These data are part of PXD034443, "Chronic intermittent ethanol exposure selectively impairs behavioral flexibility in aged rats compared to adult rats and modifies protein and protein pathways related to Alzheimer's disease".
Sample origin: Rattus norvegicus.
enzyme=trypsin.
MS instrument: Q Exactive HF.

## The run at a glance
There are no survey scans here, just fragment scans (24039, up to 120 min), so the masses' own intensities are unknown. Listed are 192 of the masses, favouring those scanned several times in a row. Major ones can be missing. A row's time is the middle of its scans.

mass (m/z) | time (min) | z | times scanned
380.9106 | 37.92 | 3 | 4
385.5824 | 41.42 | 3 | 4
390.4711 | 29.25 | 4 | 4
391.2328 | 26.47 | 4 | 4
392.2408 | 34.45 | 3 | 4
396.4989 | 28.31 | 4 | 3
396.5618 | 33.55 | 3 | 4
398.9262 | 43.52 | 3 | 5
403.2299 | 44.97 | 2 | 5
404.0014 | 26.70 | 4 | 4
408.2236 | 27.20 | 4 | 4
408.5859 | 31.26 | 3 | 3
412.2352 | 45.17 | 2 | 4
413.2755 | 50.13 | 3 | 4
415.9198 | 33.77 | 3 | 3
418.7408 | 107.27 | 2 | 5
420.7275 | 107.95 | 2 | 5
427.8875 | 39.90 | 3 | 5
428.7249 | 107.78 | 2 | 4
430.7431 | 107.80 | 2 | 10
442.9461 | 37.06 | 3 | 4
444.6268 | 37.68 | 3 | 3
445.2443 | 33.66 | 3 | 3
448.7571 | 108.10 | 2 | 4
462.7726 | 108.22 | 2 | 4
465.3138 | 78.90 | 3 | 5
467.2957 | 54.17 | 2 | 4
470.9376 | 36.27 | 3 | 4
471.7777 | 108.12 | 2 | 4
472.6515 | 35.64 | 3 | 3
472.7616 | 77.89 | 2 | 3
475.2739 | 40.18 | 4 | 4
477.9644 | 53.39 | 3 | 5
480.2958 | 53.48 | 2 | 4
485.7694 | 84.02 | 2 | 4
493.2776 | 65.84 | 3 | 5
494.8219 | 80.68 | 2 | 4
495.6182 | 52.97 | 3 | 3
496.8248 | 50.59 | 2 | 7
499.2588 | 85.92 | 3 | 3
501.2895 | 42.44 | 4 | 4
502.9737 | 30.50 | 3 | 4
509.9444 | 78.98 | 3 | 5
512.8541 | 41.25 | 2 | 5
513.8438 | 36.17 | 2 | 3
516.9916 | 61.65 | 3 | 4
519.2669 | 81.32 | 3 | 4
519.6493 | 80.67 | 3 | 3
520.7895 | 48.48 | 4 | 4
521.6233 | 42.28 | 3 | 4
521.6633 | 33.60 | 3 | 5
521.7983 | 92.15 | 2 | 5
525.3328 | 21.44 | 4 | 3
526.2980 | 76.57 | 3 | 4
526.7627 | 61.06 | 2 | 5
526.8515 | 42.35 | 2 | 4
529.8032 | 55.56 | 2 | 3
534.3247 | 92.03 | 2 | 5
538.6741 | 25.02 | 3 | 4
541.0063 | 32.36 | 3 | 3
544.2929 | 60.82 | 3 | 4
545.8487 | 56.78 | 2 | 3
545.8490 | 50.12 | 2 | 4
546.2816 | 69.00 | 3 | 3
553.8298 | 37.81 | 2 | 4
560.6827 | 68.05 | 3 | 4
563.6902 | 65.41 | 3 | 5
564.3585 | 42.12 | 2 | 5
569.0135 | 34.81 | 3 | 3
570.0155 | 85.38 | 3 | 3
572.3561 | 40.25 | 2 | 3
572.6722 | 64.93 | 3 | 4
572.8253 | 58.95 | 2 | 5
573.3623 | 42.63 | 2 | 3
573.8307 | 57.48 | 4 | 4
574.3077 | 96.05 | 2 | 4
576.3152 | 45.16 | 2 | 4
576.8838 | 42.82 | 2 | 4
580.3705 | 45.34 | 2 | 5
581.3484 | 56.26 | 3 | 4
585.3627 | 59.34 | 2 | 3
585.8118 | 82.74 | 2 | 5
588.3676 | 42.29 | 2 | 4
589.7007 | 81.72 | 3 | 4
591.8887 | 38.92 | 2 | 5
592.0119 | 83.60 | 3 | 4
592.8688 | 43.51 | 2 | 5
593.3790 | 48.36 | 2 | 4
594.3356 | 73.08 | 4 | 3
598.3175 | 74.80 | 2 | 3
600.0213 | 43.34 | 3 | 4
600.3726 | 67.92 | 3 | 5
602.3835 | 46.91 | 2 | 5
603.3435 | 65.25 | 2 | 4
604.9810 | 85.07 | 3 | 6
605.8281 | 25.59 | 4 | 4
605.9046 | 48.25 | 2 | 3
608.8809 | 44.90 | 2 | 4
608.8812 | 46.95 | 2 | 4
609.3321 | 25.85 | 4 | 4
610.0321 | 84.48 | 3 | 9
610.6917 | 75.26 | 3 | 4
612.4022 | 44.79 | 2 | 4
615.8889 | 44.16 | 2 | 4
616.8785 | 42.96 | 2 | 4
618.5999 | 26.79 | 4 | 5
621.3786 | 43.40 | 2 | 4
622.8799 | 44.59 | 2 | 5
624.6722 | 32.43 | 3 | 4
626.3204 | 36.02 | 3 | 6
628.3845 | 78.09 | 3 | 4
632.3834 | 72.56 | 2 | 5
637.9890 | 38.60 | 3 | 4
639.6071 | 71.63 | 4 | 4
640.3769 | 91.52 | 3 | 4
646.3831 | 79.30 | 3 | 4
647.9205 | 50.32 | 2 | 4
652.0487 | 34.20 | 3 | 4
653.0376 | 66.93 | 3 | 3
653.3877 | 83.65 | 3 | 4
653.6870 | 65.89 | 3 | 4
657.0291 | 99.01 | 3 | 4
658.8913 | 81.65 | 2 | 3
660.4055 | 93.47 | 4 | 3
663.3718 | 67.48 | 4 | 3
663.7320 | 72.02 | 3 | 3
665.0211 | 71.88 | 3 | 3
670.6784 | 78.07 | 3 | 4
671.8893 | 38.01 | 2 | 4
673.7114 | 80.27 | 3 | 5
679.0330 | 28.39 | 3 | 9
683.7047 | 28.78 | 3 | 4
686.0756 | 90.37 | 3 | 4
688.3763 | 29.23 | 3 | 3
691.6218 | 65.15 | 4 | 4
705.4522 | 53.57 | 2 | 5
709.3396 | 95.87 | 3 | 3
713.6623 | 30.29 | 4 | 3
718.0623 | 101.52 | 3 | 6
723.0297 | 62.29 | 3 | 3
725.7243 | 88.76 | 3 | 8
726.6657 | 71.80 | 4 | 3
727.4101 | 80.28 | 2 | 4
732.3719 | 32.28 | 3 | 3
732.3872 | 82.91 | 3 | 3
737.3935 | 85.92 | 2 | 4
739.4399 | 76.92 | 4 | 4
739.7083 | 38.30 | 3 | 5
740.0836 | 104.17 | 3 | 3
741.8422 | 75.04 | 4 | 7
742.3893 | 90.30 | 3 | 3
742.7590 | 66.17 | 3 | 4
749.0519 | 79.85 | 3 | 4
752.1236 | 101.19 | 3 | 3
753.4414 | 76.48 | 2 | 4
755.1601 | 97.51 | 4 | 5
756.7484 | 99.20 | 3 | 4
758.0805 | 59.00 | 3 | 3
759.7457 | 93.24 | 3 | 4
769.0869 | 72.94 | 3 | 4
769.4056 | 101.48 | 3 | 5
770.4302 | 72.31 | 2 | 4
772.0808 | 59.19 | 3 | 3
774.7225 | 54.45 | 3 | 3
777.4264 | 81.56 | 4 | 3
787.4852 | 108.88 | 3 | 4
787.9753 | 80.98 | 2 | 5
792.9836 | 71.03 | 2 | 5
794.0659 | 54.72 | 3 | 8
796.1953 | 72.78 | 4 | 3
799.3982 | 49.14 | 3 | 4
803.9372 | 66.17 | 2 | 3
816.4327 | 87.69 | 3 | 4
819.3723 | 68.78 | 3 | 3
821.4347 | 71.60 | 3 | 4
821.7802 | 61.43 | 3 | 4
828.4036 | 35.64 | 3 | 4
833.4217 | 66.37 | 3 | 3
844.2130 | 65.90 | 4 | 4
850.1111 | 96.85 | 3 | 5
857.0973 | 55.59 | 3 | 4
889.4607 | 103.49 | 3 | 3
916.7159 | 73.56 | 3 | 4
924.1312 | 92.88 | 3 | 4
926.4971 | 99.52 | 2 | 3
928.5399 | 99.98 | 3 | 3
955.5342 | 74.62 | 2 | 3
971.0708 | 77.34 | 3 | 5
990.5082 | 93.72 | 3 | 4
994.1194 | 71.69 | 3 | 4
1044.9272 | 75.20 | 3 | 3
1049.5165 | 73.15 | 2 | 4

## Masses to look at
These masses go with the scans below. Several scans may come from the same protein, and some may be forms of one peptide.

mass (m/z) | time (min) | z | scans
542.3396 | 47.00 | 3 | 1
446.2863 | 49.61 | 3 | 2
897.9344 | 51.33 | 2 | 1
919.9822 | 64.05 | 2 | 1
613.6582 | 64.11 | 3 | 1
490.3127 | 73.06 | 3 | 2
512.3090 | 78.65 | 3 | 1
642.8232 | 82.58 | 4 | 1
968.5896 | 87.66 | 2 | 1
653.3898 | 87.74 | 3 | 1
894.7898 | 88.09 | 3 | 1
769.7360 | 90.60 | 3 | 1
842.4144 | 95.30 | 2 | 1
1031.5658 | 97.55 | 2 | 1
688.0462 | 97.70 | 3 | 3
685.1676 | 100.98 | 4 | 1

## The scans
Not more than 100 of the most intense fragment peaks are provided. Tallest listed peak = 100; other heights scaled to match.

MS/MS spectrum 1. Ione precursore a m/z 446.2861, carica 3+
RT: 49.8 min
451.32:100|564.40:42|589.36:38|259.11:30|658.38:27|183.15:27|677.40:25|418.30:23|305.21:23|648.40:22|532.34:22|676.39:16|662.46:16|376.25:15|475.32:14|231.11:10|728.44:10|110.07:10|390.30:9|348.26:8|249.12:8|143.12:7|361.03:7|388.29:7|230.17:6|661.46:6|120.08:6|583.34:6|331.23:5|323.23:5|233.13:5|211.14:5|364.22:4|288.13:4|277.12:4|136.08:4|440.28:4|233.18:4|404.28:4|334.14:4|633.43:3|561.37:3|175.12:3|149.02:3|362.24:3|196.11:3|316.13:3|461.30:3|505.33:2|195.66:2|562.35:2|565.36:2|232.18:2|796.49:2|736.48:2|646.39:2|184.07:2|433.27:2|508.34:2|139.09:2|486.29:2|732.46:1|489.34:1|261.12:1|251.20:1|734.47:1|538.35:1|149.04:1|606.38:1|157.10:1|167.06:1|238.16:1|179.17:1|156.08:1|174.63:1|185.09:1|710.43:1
Match: [TMTpro]-IGGGSPIK[TMTpro] (prob. 99%)
Protein: Ferrochelatase (Fech, A0A8I6GEM4)
Peak labels: 157.10 internal-SP-CO; 183.15 internal-PI-CO; 185.09 internal-SP; 211.14 internal-PI; 305.21 whole tag; 331.23 y3++; 390.30 a1; 418.30 b1; 440.28 precursor-H2O+++; 451.32 y1; 475.32 b2; 532.34 b3; 561.37 a4; 564.40 y2; 589.36 b4; 648.40 a5; 658.38 b5-H2O; 661.46 y3; 676.39 b5

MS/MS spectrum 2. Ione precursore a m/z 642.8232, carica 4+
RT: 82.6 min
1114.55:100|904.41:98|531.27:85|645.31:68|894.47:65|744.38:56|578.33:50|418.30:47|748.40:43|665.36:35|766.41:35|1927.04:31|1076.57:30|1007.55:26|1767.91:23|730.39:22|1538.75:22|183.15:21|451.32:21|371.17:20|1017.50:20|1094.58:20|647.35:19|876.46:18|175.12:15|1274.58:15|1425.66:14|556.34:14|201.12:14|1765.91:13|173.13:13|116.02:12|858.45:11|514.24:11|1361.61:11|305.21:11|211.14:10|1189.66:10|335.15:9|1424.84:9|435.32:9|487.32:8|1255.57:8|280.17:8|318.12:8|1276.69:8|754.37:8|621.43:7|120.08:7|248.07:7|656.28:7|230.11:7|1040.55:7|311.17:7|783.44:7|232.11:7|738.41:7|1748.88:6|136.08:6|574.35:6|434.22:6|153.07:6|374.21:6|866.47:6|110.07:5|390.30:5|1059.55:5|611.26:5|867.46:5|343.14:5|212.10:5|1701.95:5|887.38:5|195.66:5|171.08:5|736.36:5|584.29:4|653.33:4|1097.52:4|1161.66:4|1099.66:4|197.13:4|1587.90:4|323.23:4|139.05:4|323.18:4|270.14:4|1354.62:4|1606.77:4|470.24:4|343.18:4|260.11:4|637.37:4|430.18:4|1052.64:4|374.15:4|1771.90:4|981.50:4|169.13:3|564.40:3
Match: [TMTpro]-LC[Carbamidomethyl]STQLSLSC[Carbamidomethyl]PLC[Carbamidomethyl]VNPVC[Carbamidomethyl]R (prob. 99%)
Protein: Ferrochelatase (Fech, A0A8I6GEM4)
Peak labels: 169.13 internal-PV-CO; 173.13 internal-LS-CO; 175.12 y1; 183.15 internal-PL-CO; 197.13 internal-PV; 201.12 internal-LS; 211.14 internal-PL; 212.10 internal-NP; 230.11 internal-TQ; 232.11 internal-C[Carbamidomethyl]V-CO; 248.07 internal-C[Carbamidomethyl]S; 260.11 internal-C[Carbamidomethyl]V; 305.21 whole tag; 311.17 internal-VNP; 318.12 y2-NH3; 335.15 y2; 371.17 internal-C[Carbamidomethyl]PL; 374.15 internal-C[Carbamidomethyl]VN; 390.30 a1; 418.30 b1; 434.22 y3; 470.24 internal-PLC[Carbamidomethyl]V; 514.24 y4-NH3; 531.27 y4; 578.33 b2; 584.29 internal-PLC[Carbamidomethyl]VN; 637.37 a3; 645.31 y5; 647.35 b3-H2O; 665.36 b3; 738.41 a4; 744.38 y6; 748.40 b4-H2O; 766.41 b4; 866.47 a5; 876.46 b5-H2O; 887.38 y7-NH3; 894.47 b5; 904.41 y7; 1007.55 b6; 1017.50 y8; 1076.57 b7-H2O; 1094.58 b7; 1097.52 y9-NH3; 1114.55 y9; 1189.66 b8-H2O; 1274.58 y10; 1276.69 b9-H2O; 1361.61 y11

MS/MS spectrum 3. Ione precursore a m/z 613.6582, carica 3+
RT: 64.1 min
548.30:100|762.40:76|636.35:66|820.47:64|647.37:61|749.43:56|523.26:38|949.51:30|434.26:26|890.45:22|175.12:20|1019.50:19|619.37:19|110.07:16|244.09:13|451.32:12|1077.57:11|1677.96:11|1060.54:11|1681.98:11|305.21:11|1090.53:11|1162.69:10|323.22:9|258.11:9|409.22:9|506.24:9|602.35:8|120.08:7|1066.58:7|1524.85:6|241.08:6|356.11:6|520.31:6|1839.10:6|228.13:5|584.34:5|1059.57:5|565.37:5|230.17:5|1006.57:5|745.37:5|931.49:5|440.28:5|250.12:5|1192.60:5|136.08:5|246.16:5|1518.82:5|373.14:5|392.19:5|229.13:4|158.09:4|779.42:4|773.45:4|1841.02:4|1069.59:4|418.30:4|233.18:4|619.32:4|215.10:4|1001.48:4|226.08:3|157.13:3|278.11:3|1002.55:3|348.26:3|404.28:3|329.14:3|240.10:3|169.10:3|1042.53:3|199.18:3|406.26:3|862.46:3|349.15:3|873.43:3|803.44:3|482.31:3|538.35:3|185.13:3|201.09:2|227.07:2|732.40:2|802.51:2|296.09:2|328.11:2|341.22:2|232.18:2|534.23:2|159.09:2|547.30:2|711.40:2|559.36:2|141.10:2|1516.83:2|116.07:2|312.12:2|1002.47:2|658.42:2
Match: [TMTpro]-ENVDQEALLNYAR (prob. 99%)
Protein: F-actin monooxygenase (Mical3, A0A8I6A4K7)
Peak labels: 136.08 imm Y; 157.13 internal-AL-CO; 158.09 y1-NH3; 175.12 y1; 185.13 internal-AL; 201.09 internal-EA; 215.10 internal-VD; 228.13 internal-LN; 229.13 y2-NH3; 240.10 internal-QE-H2O; 244.09 internal-DQ; 246.16 y2; 250.12 internal-NY-CO; 258.11 internal-QE; 278.11 internal-NY; 305.21 whole tag; 329.14 internal-NVD; 341.22 internal-LLN; 349.15 internal-NYA; 373.14 internal-DQE; 392.19 y3-NH3; 406.26 a1; 409.22 y3; 434.26 b1; 506.24 y4-NH3; 520.31 a2; 523.26 y4; 548.30 b2; 619.32 y5-NH3; 619.37 a3; 636.35 y5; 647.37 b3; 732.40 y6-NH3; 745.37 b4-NH3; 749.43 y6; 762.40 b4; 803.44 y7-NH3; 820.47 y7; 862.46 a5; 873.43 b5-NH3; 890.45 b5; 931.49 y8-H2O; 949.51 y8; 1001.48 b6-H2O; 1002.47 b6-NH3; 1019.50 b6; 1059.57 y9-H2O; 1060.54 y9-NH3; 1077.57 y9; 1090.53 b7; 1192.60 y10

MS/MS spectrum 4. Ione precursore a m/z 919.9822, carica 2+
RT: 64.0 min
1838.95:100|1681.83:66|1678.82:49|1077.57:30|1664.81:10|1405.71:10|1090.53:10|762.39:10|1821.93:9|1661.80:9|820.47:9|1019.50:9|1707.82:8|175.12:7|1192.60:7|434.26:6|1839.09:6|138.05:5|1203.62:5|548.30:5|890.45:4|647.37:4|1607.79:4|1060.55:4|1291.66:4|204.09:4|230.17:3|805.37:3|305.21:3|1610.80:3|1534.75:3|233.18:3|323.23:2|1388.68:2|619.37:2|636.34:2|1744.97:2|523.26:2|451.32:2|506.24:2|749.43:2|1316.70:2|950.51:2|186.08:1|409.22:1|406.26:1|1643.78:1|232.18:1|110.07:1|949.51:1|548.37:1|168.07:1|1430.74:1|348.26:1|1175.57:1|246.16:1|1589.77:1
Same neutral mass as scan 3, in a different charge state and at about the same time. Recurring here: scan 3's y3, y4, y5, y6, y7, y8, y9 and y10.
Match: [TMTpro]-ENVDQEALLNYAR (prob. 99%)
Protein: F-actin monooxygenase (Mical3, A0A8I6A4K7)
Peak labels: 175.12 y1; 246.16 y2; 305.21 whole tag; 406.26 a1; 409.22 y3; 434.26 b1; 506.24 y4-NH3; 523.26 y4; 548.30 b2; 619.37 a3; 636.34 y5; 647.37 b3; 749.43 y6; 762.39 b4; 820.47 y7; 890.45 b5; 949.51 y8; 950.51 y8 M+1; 1019.50 b6; 1060.55 y9-NH3; 1077.57 y9; 1090.53 b7; 1175.57 y10-NH3; 1192.60 y10; 1203.62 b8; 1291.66 y11; 1316.70 b9; 1388.68 y12-NH3; 1405.71 y12; 1430.74 b10; 1838.95 precursor

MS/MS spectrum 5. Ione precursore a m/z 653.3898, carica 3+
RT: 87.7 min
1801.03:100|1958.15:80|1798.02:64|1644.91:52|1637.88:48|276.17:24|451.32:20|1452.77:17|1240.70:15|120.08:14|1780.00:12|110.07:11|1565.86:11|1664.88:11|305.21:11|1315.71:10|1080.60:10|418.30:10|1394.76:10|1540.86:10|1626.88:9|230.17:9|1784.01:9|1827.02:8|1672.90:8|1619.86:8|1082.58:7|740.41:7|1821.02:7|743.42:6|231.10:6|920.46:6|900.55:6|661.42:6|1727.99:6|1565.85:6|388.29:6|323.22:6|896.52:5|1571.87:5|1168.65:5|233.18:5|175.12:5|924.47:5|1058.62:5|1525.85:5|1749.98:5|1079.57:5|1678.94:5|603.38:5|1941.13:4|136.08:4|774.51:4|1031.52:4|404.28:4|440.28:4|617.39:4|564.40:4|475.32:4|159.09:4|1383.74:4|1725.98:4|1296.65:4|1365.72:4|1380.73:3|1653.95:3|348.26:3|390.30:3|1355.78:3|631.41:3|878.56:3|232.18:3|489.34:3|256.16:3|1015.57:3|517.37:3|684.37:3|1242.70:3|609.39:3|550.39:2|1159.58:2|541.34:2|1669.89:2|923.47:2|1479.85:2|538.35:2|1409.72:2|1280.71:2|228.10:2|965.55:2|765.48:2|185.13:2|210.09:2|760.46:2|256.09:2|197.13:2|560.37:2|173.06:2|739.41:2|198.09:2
Match: [TMTpro]-LGQLNIDISNIK[TMTpro] + a sodium ion in place of a proton (+21.982 Da) (site open) (prob. 40%); another sequence or form (prob. 60%)
Protein: Glycerol kinase (Gk, Q63060), if the peptide is right
Peak labels: 305.21 whole tag; 390.30 a1; 418.30 b1; 451.32 y1; 475.32 b2; 564.40 y2; 603.38 b3; 661.42 y3-NH3; 765.48 y4; 878.56 y5; 1015.57 y6; 1080.60 b7; 1242.70 y8; 1280.71 b9; 1355.78 y9; 1394.76 b10; 1540.86 y11; 1958.15 precursor

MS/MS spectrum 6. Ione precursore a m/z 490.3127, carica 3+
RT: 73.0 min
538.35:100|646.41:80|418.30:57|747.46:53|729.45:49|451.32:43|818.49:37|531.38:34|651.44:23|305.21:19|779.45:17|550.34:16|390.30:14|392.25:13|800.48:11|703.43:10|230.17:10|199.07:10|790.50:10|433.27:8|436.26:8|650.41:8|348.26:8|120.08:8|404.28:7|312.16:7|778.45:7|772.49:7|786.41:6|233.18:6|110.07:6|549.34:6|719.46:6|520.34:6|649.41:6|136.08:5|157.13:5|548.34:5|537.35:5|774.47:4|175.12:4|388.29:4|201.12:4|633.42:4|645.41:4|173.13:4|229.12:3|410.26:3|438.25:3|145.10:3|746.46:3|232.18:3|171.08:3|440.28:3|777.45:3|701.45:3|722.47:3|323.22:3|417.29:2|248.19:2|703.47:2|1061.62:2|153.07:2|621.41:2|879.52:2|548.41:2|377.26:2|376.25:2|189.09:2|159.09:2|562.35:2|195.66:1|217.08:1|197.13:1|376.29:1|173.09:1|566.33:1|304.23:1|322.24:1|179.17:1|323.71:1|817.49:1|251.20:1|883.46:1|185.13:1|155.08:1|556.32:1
Match: [TMTpro]-ILDTALSK[TMTpro] (prob. 99%)
Protein: Porphobilinogen deaminase (Hmbs, P19356)
Peak labels: 145.10 internal-TA-CO; 155.08 internal-TA-H2O; 157.13 internal-AL-CO; 173.09 internal-TA; 173.13 internal-LS-CO; 185.13 internal-AL; 189.09 internal-DT-CO; 199.07 internal-DT-H2O; 201.12 internal-LS; 217.08 internal-DT; 229.12 internal-LD; 305.21 whole tag; 390.30 a1; 418.30 b1; 451.32 y1; 520.34 y2-H2O; 531.38 b2; 538.35 y2; 633.42 y3-H2O; 646.41 b3; 651.44 y3; 719.46 a4; 722.47 y4; 729.45 b4-H2O; 747.46 b4; 790.50 a5; 800.48 b5-H2O; 818.49 b5

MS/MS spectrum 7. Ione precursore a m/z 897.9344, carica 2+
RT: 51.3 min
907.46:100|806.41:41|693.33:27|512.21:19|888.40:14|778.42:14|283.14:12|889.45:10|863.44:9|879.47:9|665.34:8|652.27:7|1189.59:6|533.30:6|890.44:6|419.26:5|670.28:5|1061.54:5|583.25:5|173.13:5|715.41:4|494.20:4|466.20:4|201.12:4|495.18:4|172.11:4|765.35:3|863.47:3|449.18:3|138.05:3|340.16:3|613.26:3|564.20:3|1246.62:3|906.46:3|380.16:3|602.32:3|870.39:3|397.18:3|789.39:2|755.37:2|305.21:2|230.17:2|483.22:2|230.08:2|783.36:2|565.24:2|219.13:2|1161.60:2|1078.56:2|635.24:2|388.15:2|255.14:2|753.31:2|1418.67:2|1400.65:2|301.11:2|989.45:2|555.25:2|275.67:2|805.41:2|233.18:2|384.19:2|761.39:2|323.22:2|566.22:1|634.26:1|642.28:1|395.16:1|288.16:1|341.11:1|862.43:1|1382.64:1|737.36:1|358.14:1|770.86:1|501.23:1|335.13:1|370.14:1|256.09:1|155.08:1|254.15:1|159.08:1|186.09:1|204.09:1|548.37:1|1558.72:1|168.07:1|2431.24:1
Match: [TMTpro]-NNC[Carbamidomethyl]ITPGQGGDASLS (prob. 99%)
Protein: Anoctamin (Ano10, A0ABK0LE79)
Peak labels: 155.08 internal-PG; 159.08 internal-AS; 186.09 internal-GQ; 201.12 y2-H2O; 219.13 y2; 230.08 internal-GGD; 283.14 internal-PGQ; 288.16 y3-H2O; 301.11 internal-GGDA; 305.21 whole tag; 340.16 internal-PGQG; 358.14 internal-QGGD; 384.19 internal-TPGQ; 397.18 internal-PGQGG; 419.26 b1; 512.21 internal-PGQGGD; 533.30 b2; 665.34 a3; 693.33 b3; 778.42 a4; 789.39 b4-NH3; 806.41 b4; 870.39 y10-H2O; 879.47 a5; 888.40 y10; 889.45 b5-H2O; 890.44 b5-NH3; 907.46 b5; 989.45 y11; 1061.54 b7; 1161.60 a8; 1189.59 b8; 1246.62 b9; 1400.65 b11-H2O; 1418.67 b11; 1558.72 b13-H2O

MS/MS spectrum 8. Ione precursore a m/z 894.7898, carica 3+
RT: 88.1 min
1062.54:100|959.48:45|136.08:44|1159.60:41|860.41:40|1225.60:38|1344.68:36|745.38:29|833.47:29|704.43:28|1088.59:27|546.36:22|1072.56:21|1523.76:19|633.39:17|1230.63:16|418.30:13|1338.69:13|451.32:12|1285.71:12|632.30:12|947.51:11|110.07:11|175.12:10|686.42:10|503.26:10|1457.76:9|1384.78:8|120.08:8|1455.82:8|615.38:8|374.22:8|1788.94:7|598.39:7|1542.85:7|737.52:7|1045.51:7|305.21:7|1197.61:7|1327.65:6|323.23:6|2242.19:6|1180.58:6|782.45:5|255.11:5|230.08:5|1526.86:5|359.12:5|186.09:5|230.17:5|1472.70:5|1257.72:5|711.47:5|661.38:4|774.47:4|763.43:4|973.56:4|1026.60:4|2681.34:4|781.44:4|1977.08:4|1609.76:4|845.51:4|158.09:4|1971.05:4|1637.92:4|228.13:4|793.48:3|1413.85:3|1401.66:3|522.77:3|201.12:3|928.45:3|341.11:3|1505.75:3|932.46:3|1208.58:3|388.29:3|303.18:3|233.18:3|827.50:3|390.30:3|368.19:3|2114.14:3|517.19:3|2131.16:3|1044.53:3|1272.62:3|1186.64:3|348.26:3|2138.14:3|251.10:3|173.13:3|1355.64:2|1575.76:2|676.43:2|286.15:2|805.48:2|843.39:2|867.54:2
Match: [TMTpro]-LQSAENDYINASLVDIEEAQR (prob. 99%)
Protein: Tyrosine-protein phosphatase non-receptor type 2 (Ptpn2, P35233)
Peak labels: 136.08 imm Y; 158.09 y1-NH3; 173.13 internal-SL-CO; 175.12 y1; 186.09 internal-NA; 201.12 internal-SL; 228.13 internal-IN; 230.08 internal-ND; 286.15 y2-NH3; 303.18 y2; 305.21 whole tag; 341.11 internal-END-H2O; 359.12 internal-END; 374.22 y3; 390.30 a1; 418.30 b1; 503.26 y4; 546.36 b2; 615.38 b3-H2O; 632.30 y5; 633.39 b3; 676.43 a4; 686.42 b4-H2O; 704.43 b4; 745.38 y6; 805.48 a5; 833.47 b5; 843.39 y7-NH3; 860.41 y7; 947.51 b6; 959.48 y8; 1044.53 b7-H2O; 1045.51 b7-NH3; 1062.54 b7; 1072.56 y9; 1159.60 y10; 1197.61 a8; 1208.58 b8-NH3; 1225.60 b8; 1230.63 y11; 1327.65 y12-NH3; 1338.69 b9; 1344.68 y12; 1457.76 y13; 1505.75 b11-H2O; 1523.76 b11

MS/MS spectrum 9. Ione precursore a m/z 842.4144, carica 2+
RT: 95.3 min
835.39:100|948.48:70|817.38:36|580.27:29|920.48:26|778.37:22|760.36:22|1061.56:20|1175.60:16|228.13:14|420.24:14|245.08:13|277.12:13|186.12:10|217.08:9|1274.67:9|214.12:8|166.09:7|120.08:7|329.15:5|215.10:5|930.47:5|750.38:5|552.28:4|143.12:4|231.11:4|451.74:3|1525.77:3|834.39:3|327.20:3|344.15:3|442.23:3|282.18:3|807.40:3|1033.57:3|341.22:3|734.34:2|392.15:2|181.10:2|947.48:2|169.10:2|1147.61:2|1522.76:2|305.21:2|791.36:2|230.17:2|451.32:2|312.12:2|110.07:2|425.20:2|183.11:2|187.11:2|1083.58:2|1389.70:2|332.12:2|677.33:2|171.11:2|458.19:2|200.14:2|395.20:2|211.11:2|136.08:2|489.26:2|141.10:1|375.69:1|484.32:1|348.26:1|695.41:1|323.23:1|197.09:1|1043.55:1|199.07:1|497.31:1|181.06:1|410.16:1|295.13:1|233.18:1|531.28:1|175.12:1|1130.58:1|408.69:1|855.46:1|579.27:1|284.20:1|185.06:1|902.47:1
Match: [TMTpro]-DC[Carbamidomethyl]PTGILNVDEF (prob. 99%)
Protein: Neuron-specific calcium-binding protein hippocalcin (Hpca, P84076)
Peak labels: 120.08 imm F; 143.12 internal-GI-CO; 166.09 y1; 171.11 internal-GI; 186.12 internal-NV-CO; 187.11 internal-VD-CO; 200.14 internal-LN-CO; 214.12 internal-NV; 215.10 internal-VD; 217.08 internal-DE-CO; 228.13 internal-LN; 245.08 internal-DE; 277.12 y2-H2O; 284.20 internal-GIL; 295.13 y2; 305.21 whole tag; 327.20 internal-LNV; 329.15 internal-NVD; 341.22 internal-ILN; 344.15 internal-VDE; 392.15 y3-H2O; 410.16 y3; 420.24 b1; 442.23 internal-LNVD; 458.19 internal-NVDE; 552.28 a2; 580.27 b2; 677.33 b3; 750.38 a4; 760.36 b4-H2O; 778.37 b4; 807.40 a5; 817.38 b5-H2O; 835.39 b5; 920.48 a6; 930.47 b6-H2O; 948.48 b6; 1033.57 a7; 1043.55 b7-H2O; 1061.56 b7; 1147.61 a8; 1175.60 b8; 1274.67 b9; 1389.70 b10

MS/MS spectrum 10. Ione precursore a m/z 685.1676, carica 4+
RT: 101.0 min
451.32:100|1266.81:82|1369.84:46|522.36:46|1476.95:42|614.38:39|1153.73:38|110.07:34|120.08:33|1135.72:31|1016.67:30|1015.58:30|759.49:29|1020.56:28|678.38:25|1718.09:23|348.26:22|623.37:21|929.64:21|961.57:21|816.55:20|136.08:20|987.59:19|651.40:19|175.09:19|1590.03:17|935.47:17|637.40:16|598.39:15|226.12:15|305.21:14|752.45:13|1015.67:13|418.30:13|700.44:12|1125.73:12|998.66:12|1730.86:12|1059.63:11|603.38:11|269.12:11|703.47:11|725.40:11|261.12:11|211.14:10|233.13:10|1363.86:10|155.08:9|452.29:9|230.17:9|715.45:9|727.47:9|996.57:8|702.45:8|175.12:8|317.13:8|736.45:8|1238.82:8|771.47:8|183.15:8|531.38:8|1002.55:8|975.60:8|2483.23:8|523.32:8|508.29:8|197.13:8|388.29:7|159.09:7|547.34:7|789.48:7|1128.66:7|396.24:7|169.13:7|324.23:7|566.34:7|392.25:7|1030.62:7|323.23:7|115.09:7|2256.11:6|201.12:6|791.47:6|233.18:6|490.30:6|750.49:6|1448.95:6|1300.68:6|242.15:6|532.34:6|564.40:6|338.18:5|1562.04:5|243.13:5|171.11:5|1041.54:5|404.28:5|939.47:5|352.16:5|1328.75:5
Match: [TMTpro]-VVSLLLSHLPLLQPGNTEAK[TMTpro] (prob. 99%)
Protein: Sterile alpha motif domain containing 4B (Samd4b, A0A1W2Q6J6)
Peak labels: 110.07 imm H; 155.08 internal-PG; 183.15 internal-LP-CO; 201.12 internal-SL; 211.14 internal-LP; 226.12 internal-QP; 242.15 internal-LQ; 269.12 internal-PGN; 305.21 whole tag; 324.23 internal-LPL; 338.18 internal-LSH; 404.28 b1; 451.32 y1; 452.29 internal-PLLQ; 522.36 y2; 651.40 y3; 703.47 b4; 752.45 y4; 816.55 b5; 929.64 b6; 998.66 b7-H2O; 1002.55 y7-H2O; 1016.67 b7; 1020.56 y7; 1125.73 a8; 1135.72 b8-H2O; 1153.73 b8; 1238.82 a9; 1266.81 b9; 1363.86 b10; 1448.95 a11; 1476.95 b11; 1562.04 a12; 1590.03 b12; 1718.09 b13

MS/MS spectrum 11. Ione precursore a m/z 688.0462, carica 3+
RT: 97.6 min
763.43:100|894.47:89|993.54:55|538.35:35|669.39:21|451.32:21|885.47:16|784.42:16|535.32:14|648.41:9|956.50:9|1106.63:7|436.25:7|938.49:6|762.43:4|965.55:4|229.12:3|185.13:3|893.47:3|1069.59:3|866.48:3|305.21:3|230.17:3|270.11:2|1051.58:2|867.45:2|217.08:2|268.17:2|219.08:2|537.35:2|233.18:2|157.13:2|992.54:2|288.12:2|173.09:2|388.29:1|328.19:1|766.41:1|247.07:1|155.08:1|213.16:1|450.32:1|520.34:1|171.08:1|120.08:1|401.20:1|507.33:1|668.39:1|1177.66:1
Match: [TMTpro]-MVIDMVLATDMSK[TMTpro] (prob. 99%)
Protein: 3',5'-cyclic-AMP phosphodiesterase 4A (Pde4a, P54748) (or a close relative)
Peak labels: 155.08 internal-AT-H2O; 157.13 internal-LA-CO; 173.09 internal-AT; 185.13 internal-LA; 213.16 internal-VI; 217.08 internal-TD; 219.08 internal-MS; 229.12 internal-ID; 247.07 internal-DM; 270.11 internal-ATD-H2O; 288.12 internal-ATD; 305.21 whole tag; 328.19 internal-VID; 401.20 internal-LATD; 436.25 b1; 451.32 y1; 507.33 a2; 520.34 y2-H2O; 535.32 b2; 538.35 y2; 648.41 b3; 669.39 y3; 763.43 b4; 766.41 y4-H2O; 784.42 y4; 866.48 a5; 867.45 y5-H2O; 885.47 y5; 894.47 b5; 938.49 y6-H2O; 956.50 y6; 965.55 a6; 993.54 b6; 1051.58 y7-H2O; 1069.59 y7; 1106.63 b7; 1177.66 b8

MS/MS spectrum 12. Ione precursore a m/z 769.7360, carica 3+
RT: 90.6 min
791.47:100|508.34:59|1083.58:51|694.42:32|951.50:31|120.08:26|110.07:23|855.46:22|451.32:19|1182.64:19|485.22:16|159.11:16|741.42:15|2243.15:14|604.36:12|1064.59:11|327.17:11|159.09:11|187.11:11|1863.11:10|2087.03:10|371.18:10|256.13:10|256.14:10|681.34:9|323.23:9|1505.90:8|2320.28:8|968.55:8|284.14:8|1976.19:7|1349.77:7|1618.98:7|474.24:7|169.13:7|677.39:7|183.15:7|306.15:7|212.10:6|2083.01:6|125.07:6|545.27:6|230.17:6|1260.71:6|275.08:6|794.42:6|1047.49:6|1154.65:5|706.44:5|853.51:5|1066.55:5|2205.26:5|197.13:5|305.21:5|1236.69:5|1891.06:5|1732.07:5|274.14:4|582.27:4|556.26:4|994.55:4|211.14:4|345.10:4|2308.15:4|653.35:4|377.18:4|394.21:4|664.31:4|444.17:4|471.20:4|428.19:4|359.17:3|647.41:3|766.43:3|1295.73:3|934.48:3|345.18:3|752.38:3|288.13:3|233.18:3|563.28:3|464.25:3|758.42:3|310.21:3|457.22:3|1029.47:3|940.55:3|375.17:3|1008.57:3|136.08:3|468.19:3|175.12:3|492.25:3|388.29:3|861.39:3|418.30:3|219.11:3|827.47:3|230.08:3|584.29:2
Match: SVSAFAPIC[Carbamidomethyl]NPVLC[Carbamidomethyl]PWGK[TMTpro] (prob. 99%)
Protein: S-formylglutathione hydrolase (Esd, B0BNE5)
Peak labels: 120.08 imm F; 159.09 imm W; 159.11 a2; 169.13 internal-PV-CO; 183.15 internal-PI-CO; 187.11 b2; 197.13 internal-PV; 211.14 internal-PI; 212.10 internal-NP; 219.11 internal-AF; 256.13 b3-H2O; 256.14 internal-PW-CO; 274.14 b3; 275.08 internal-C[Carbamidomethyl]N; 284.14 internal-PW; 288.13 internal-SAF-H2O; 305.21 whole tag; 306.15 internal-SAF; 310.21 internal-PVL; 327.17 b4-H2O; 345.18 b4; 371.18 internal-PIC[Carbamidomethyl]; 377.18 internal-SAFA; 444.17 internal-C[Carbamidomethyl]PW; 451.32 y1; 464.25 a5; 471.20 internal-C[Carbamidomethyl]NPV; 474.24 b5-H2O; 485.22 internal-PIC[Carbamidomethyl]N; 492.25 b5; 508.34 y2; 545.27 b6-H2O; 563.28 b6; 582.27 internal-PIC[Carbamidomethyl]NP; 677.39 y3-NH3; 681.34 internal-PIC[Carbamidomethyl]NPV; 694.42 y3; 791.47 y4; 934.48 y5-NH3; 951.50 y5; 1029.47 b10-H2O; 1047.49 b10; 1064.59 y6; 1260.71 y8

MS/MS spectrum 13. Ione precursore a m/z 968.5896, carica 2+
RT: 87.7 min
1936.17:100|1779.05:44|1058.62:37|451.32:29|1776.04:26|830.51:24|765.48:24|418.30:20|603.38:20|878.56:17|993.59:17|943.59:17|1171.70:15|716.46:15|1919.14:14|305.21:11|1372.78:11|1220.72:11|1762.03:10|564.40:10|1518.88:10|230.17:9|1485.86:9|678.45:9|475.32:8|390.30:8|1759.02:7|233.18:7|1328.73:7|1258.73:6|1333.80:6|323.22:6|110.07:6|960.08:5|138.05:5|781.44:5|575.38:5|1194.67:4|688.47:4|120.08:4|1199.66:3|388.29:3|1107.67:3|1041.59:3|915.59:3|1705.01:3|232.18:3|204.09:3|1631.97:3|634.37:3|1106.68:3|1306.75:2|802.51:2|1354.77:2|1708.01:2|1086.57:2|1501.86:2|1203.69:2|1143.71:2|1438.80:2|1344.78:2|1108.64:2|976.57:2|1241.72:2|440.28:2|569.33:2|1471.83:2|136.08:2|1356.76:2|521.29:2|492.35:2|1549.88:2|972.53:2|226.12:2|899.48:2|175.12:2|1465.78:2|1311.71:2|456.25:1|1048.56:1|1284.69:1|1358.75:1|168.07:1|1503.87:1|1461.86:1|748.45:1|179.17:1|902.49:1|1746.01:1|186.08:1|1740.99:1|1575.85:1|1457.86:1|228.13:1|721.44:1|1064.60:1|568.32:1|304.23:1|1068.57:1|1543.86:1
Match: [TMTpro]-LGQLNIDISNIK[TMTpro] (prob. 99%)
Protein: Glycerol kinase (Gk, Q63060)
Peak labels: 228.13 internal-LN; 305.21 whole tag; 390.30 a1; 418.30 b1; 451.32 y1; 456.25 internal-LNID; 475.32 b2; 564.40 y2; 575.38 a3; 603.38 b3; 678.45 y3; 688.47 a4; 716.46 b4; 748.45 y4-NH3; 765.48 y4; 802.51 a5; 830.51 b5; 878.56 y5; 915.59 a6; 943.59 b6; 960.08 precursor-NH3++; 976.57 y6-NH3; 993.59 y6; 1041.59 b7-NH3; 1058.62 b7; 1106.68 y7; 1143.71 a8; 1171.70 b8; 1203.69 y8-NH3; 1220.72 y8; 1258.73 b9; 1333.80 y9; 1344.78 a10; 1354.77 b10-H2O; 1372.78 b10; 1457.86 a11; 1461.86 y10; 1485.86 b11; 1501.86 y11-NH3; 1518.88 y11; 1936.17 precursor

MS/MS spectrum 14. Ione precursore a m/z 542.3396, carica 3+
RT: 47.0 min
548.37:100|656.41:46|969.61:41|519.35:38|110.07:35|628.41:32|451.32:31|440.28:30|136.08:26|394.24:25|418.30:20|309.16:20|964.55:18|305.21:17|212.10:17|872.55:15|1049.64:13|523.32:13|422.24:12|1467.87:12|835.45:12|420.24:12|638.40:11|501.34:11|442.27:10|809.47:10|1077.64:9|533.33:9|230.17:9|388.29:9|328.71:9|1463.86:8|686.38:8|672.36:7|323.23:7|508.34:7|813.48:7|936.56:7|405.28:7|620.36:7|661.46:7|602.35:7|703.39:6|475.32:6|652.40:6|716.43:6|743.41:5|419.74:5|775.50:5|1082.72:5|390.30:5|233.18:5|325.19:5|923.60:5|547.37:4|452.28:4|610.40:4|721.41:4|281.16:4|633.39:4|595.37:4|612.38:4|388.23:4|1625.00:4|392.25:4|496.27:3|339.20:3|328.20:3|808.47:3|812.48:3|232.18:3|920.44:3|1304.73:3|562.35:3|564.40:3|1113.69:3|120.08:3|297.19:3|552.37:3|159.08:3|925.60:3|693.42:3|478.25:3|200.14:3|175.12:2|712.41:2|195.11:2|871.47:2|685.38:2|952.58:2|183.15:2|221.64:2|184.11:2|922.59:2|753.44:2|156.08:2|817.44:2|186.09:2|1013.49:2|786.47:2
Match: [TMTpro]-LTHPPNIPK[TMTpro] (prob. 99%)
Protein: Gamma-aminobutyric acid receptor subunit alpha-5 (Gabra5, P19969)
Peak labels: 110.07 imm H; 184.11 internal-PN-CO; 195.11 internal-PP; 212.10 internal-PN; 305.21 whole tag; 309.16 internal-PPN; 325.19 internal-PNI; 328.71 b3++; 390.30 a1; 418.30 b1; 422.24 internal-PPNI; 451.32 y1; 501.34 b2-H2O; 519.35 b2; 548.37 y2; 628.41 a3; 638.40 b3-H2O; 656.41 b3; 661.46 y3; 775.50 y4; 872.55 y5; 936.56 a6; 952.58 y6-NH3; 964.55 b6; 969.61 y6; 1049.64 a7; 1077.64 b7; 1625.00 precursor

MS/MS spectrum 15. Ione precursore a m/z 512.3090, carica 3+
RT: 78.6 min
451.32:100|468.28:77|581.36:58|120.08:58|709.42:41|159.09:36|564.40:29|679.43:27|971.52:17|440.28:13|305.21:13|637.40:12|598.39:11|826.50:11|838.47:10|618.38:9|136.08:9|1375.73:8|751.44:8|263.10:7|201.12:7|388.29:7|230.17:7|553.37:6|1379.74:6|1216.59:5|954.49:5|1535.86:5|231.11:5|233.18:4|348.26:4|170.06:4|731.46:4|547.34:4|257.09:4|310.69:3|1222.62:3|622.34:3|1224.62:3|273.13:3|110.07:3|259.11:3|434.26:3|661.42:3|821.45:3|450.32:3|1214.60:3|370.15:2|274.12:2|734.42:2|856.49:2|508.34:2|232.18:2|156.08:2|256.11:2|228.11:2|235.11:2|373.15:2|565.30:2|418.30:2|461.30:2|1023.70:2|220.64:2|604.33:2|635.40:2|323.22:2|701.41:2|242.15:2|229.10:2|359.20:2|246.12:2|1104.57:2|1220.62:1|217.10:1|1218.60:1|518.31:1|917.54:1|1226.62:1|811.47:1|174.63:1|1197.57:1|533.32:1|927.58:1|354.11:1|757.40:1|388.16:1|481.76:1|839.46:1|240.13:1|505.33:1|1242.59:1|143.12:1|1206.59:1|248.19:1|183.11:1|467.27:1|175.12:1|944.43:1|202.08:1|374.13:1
Match: [TMTpro]-YLQFDIK[TMTpro] (prob. 99%)
Protein: Ankyrin repeat and IBR domain-containing protein 1 (Ankib1, D4A731)
Peak labels: 120.08 imm F; 136.08 imm Y; 235.11 internal-FD-CO; 242.15 internal-LQ; 263.10 internal-FD; 305.21 whole tag; 440.28 a1; 451.32 y1; 468.28 b1; 553.37 a2; 564.40 y2; 581.36 b2; 661.42 y3-H2O; 679.43 y3; 709.42 b3; 826.50 y4; 838.47 b4-H2O; 839.46 b4-NH3; 856.49 b4; 954.49 b5-NH3; 971.52 b5

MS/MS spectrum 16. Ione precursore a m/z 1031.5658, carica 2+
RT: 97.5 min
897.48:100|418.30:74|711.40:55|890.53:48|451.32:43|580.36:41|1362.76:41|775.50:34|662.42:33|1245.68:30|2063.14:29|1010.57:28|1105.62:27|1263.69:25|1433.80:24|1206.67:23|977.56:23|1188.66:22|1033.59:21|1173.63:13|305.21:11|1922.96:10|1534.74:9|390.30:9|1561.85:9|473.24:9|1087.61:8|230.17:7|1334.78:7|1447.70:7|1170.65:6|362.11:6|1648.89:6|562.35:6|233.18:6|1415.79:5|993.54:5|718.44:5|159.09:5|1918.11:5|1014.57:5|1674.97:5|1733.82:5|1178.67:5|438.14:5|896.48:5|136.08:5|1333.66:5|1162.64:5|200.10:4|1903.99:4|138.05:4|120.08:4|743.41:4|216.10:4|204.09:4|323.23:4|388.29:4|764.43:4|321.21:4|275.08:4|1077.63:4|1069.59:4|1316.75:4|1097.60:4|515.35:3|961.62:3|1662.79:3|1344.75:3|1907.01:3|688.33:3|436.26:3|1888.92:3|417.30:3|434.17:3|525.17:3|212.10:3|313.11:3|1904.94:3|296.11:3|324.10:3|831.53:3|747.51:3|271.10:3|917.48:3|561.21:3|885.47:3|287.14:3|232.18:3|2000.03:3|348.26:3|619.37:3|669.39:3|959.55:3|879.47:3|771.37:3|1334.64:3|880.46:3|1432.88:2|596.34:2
The same neutral mass as scan 11, in a different charge state and at about the same time. The peaks in common include that scan's b1, b6, y1, y3, y5 and y7.
Match: [TMTpro]-MVIDMVLATDMSK[TMTpro] (prob. 90%)
Protein: 3',5'-cyclic-AMP phosphodiesterase 4A (Pde4a, P54748) (or a close relative)
Peak labels: 305.21 whole tag; 436.26 b1; 451.32 y1; 669.39 y3; 885.47 y5; 993.54 b6; 1069.59 y7

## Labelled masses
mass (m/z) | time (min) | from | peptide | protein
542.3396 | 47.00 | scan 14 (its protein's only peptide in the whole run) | [TMTpro]-LTHPPNIPK[TMTpro] | Gabra5 (rests on one peptide)
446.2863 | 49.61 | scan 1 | [TMTpro]-IGGGSPIK[TMTpro] | Fech
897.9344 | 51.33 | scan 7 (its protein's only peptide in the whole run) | [TMTpro]-NNC[Carbamidomethyl]ITPGQGGDASLS | Ano10 (rests on one peptide)
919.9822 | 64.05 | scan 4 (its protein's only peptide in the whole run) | [TMTpro]-ENVDQEALLNYAR | Mical3 (rests on one peptide)
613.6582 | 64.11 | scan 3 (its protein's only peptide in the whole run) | [TMTpro]-ENVDQEALLNYAR | Mical3 (rests on one peptide)
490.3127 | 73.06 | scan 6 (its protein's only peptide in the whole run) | [TMTpro]-ILDTALSK[TMTpro] | Hmbs (rests on one peptide)
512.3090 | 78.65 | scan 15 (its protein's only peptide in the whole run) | [TMTpro]-YLQFDIK[TMTpro] | Ankib1 (rests on one peptide)
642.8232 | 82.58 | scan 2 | [TMTpro]-LC[Carbamidomethyl]STQLSLSC[Carbamidomethyl]PLC[Carbamidomethyl]VNPVC[Carbamidomethyl]R | Fech
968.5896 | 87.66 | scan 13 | [TMTpro]-LGQLNIDISNIK[TMTpro] | Gk
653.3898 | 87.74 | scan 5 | [TMTpro]-LGQLNIDISNIK[TMTpro] + a sodium ion in place of a proton (+21.982 Da) (site open) (only a guess) | Gk, if the peptide is right
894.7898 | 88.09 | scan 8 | [TMTpro]-LQSAENDYINASLVDIEEAQR | Ptpn2
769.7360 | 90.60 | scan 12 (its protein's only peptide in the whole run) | SVSAFAPIC[Carbamidomethyl]NPVLC[Carbamidomethyl]PWGK[TMTpro] | Esd (rests on one peptide)
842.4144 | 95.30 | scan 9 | [TMTpro]-DC[Carbamidomethyl]PTGILNVDEF | Hpca
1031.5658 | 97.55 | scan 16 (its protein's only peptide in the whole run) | [TMTpro]-MVIDMVLATDMSK[TMTpro] | Pde4a (or a close relative) (rests on one peptide)
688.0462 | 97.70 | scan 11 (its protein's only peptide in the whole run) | [TMTpro]-MVIDMVLATDMSK[TMTpro] | Pde4a (or a close relative) (rests on one peptide)
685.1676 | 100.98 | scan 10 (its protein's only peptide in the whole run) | [TMTpro]-VVSLLLSHLPLLQPGNTEAK[TMTpro] | Samd4b (rests on one peptide)

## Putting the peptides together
- Scans 1 and 2: 2 peptides of Ferrochelatase (Fech, A0A8I6GEM4). These scans cover residues 156-163 and 424-442 of its 453 residues.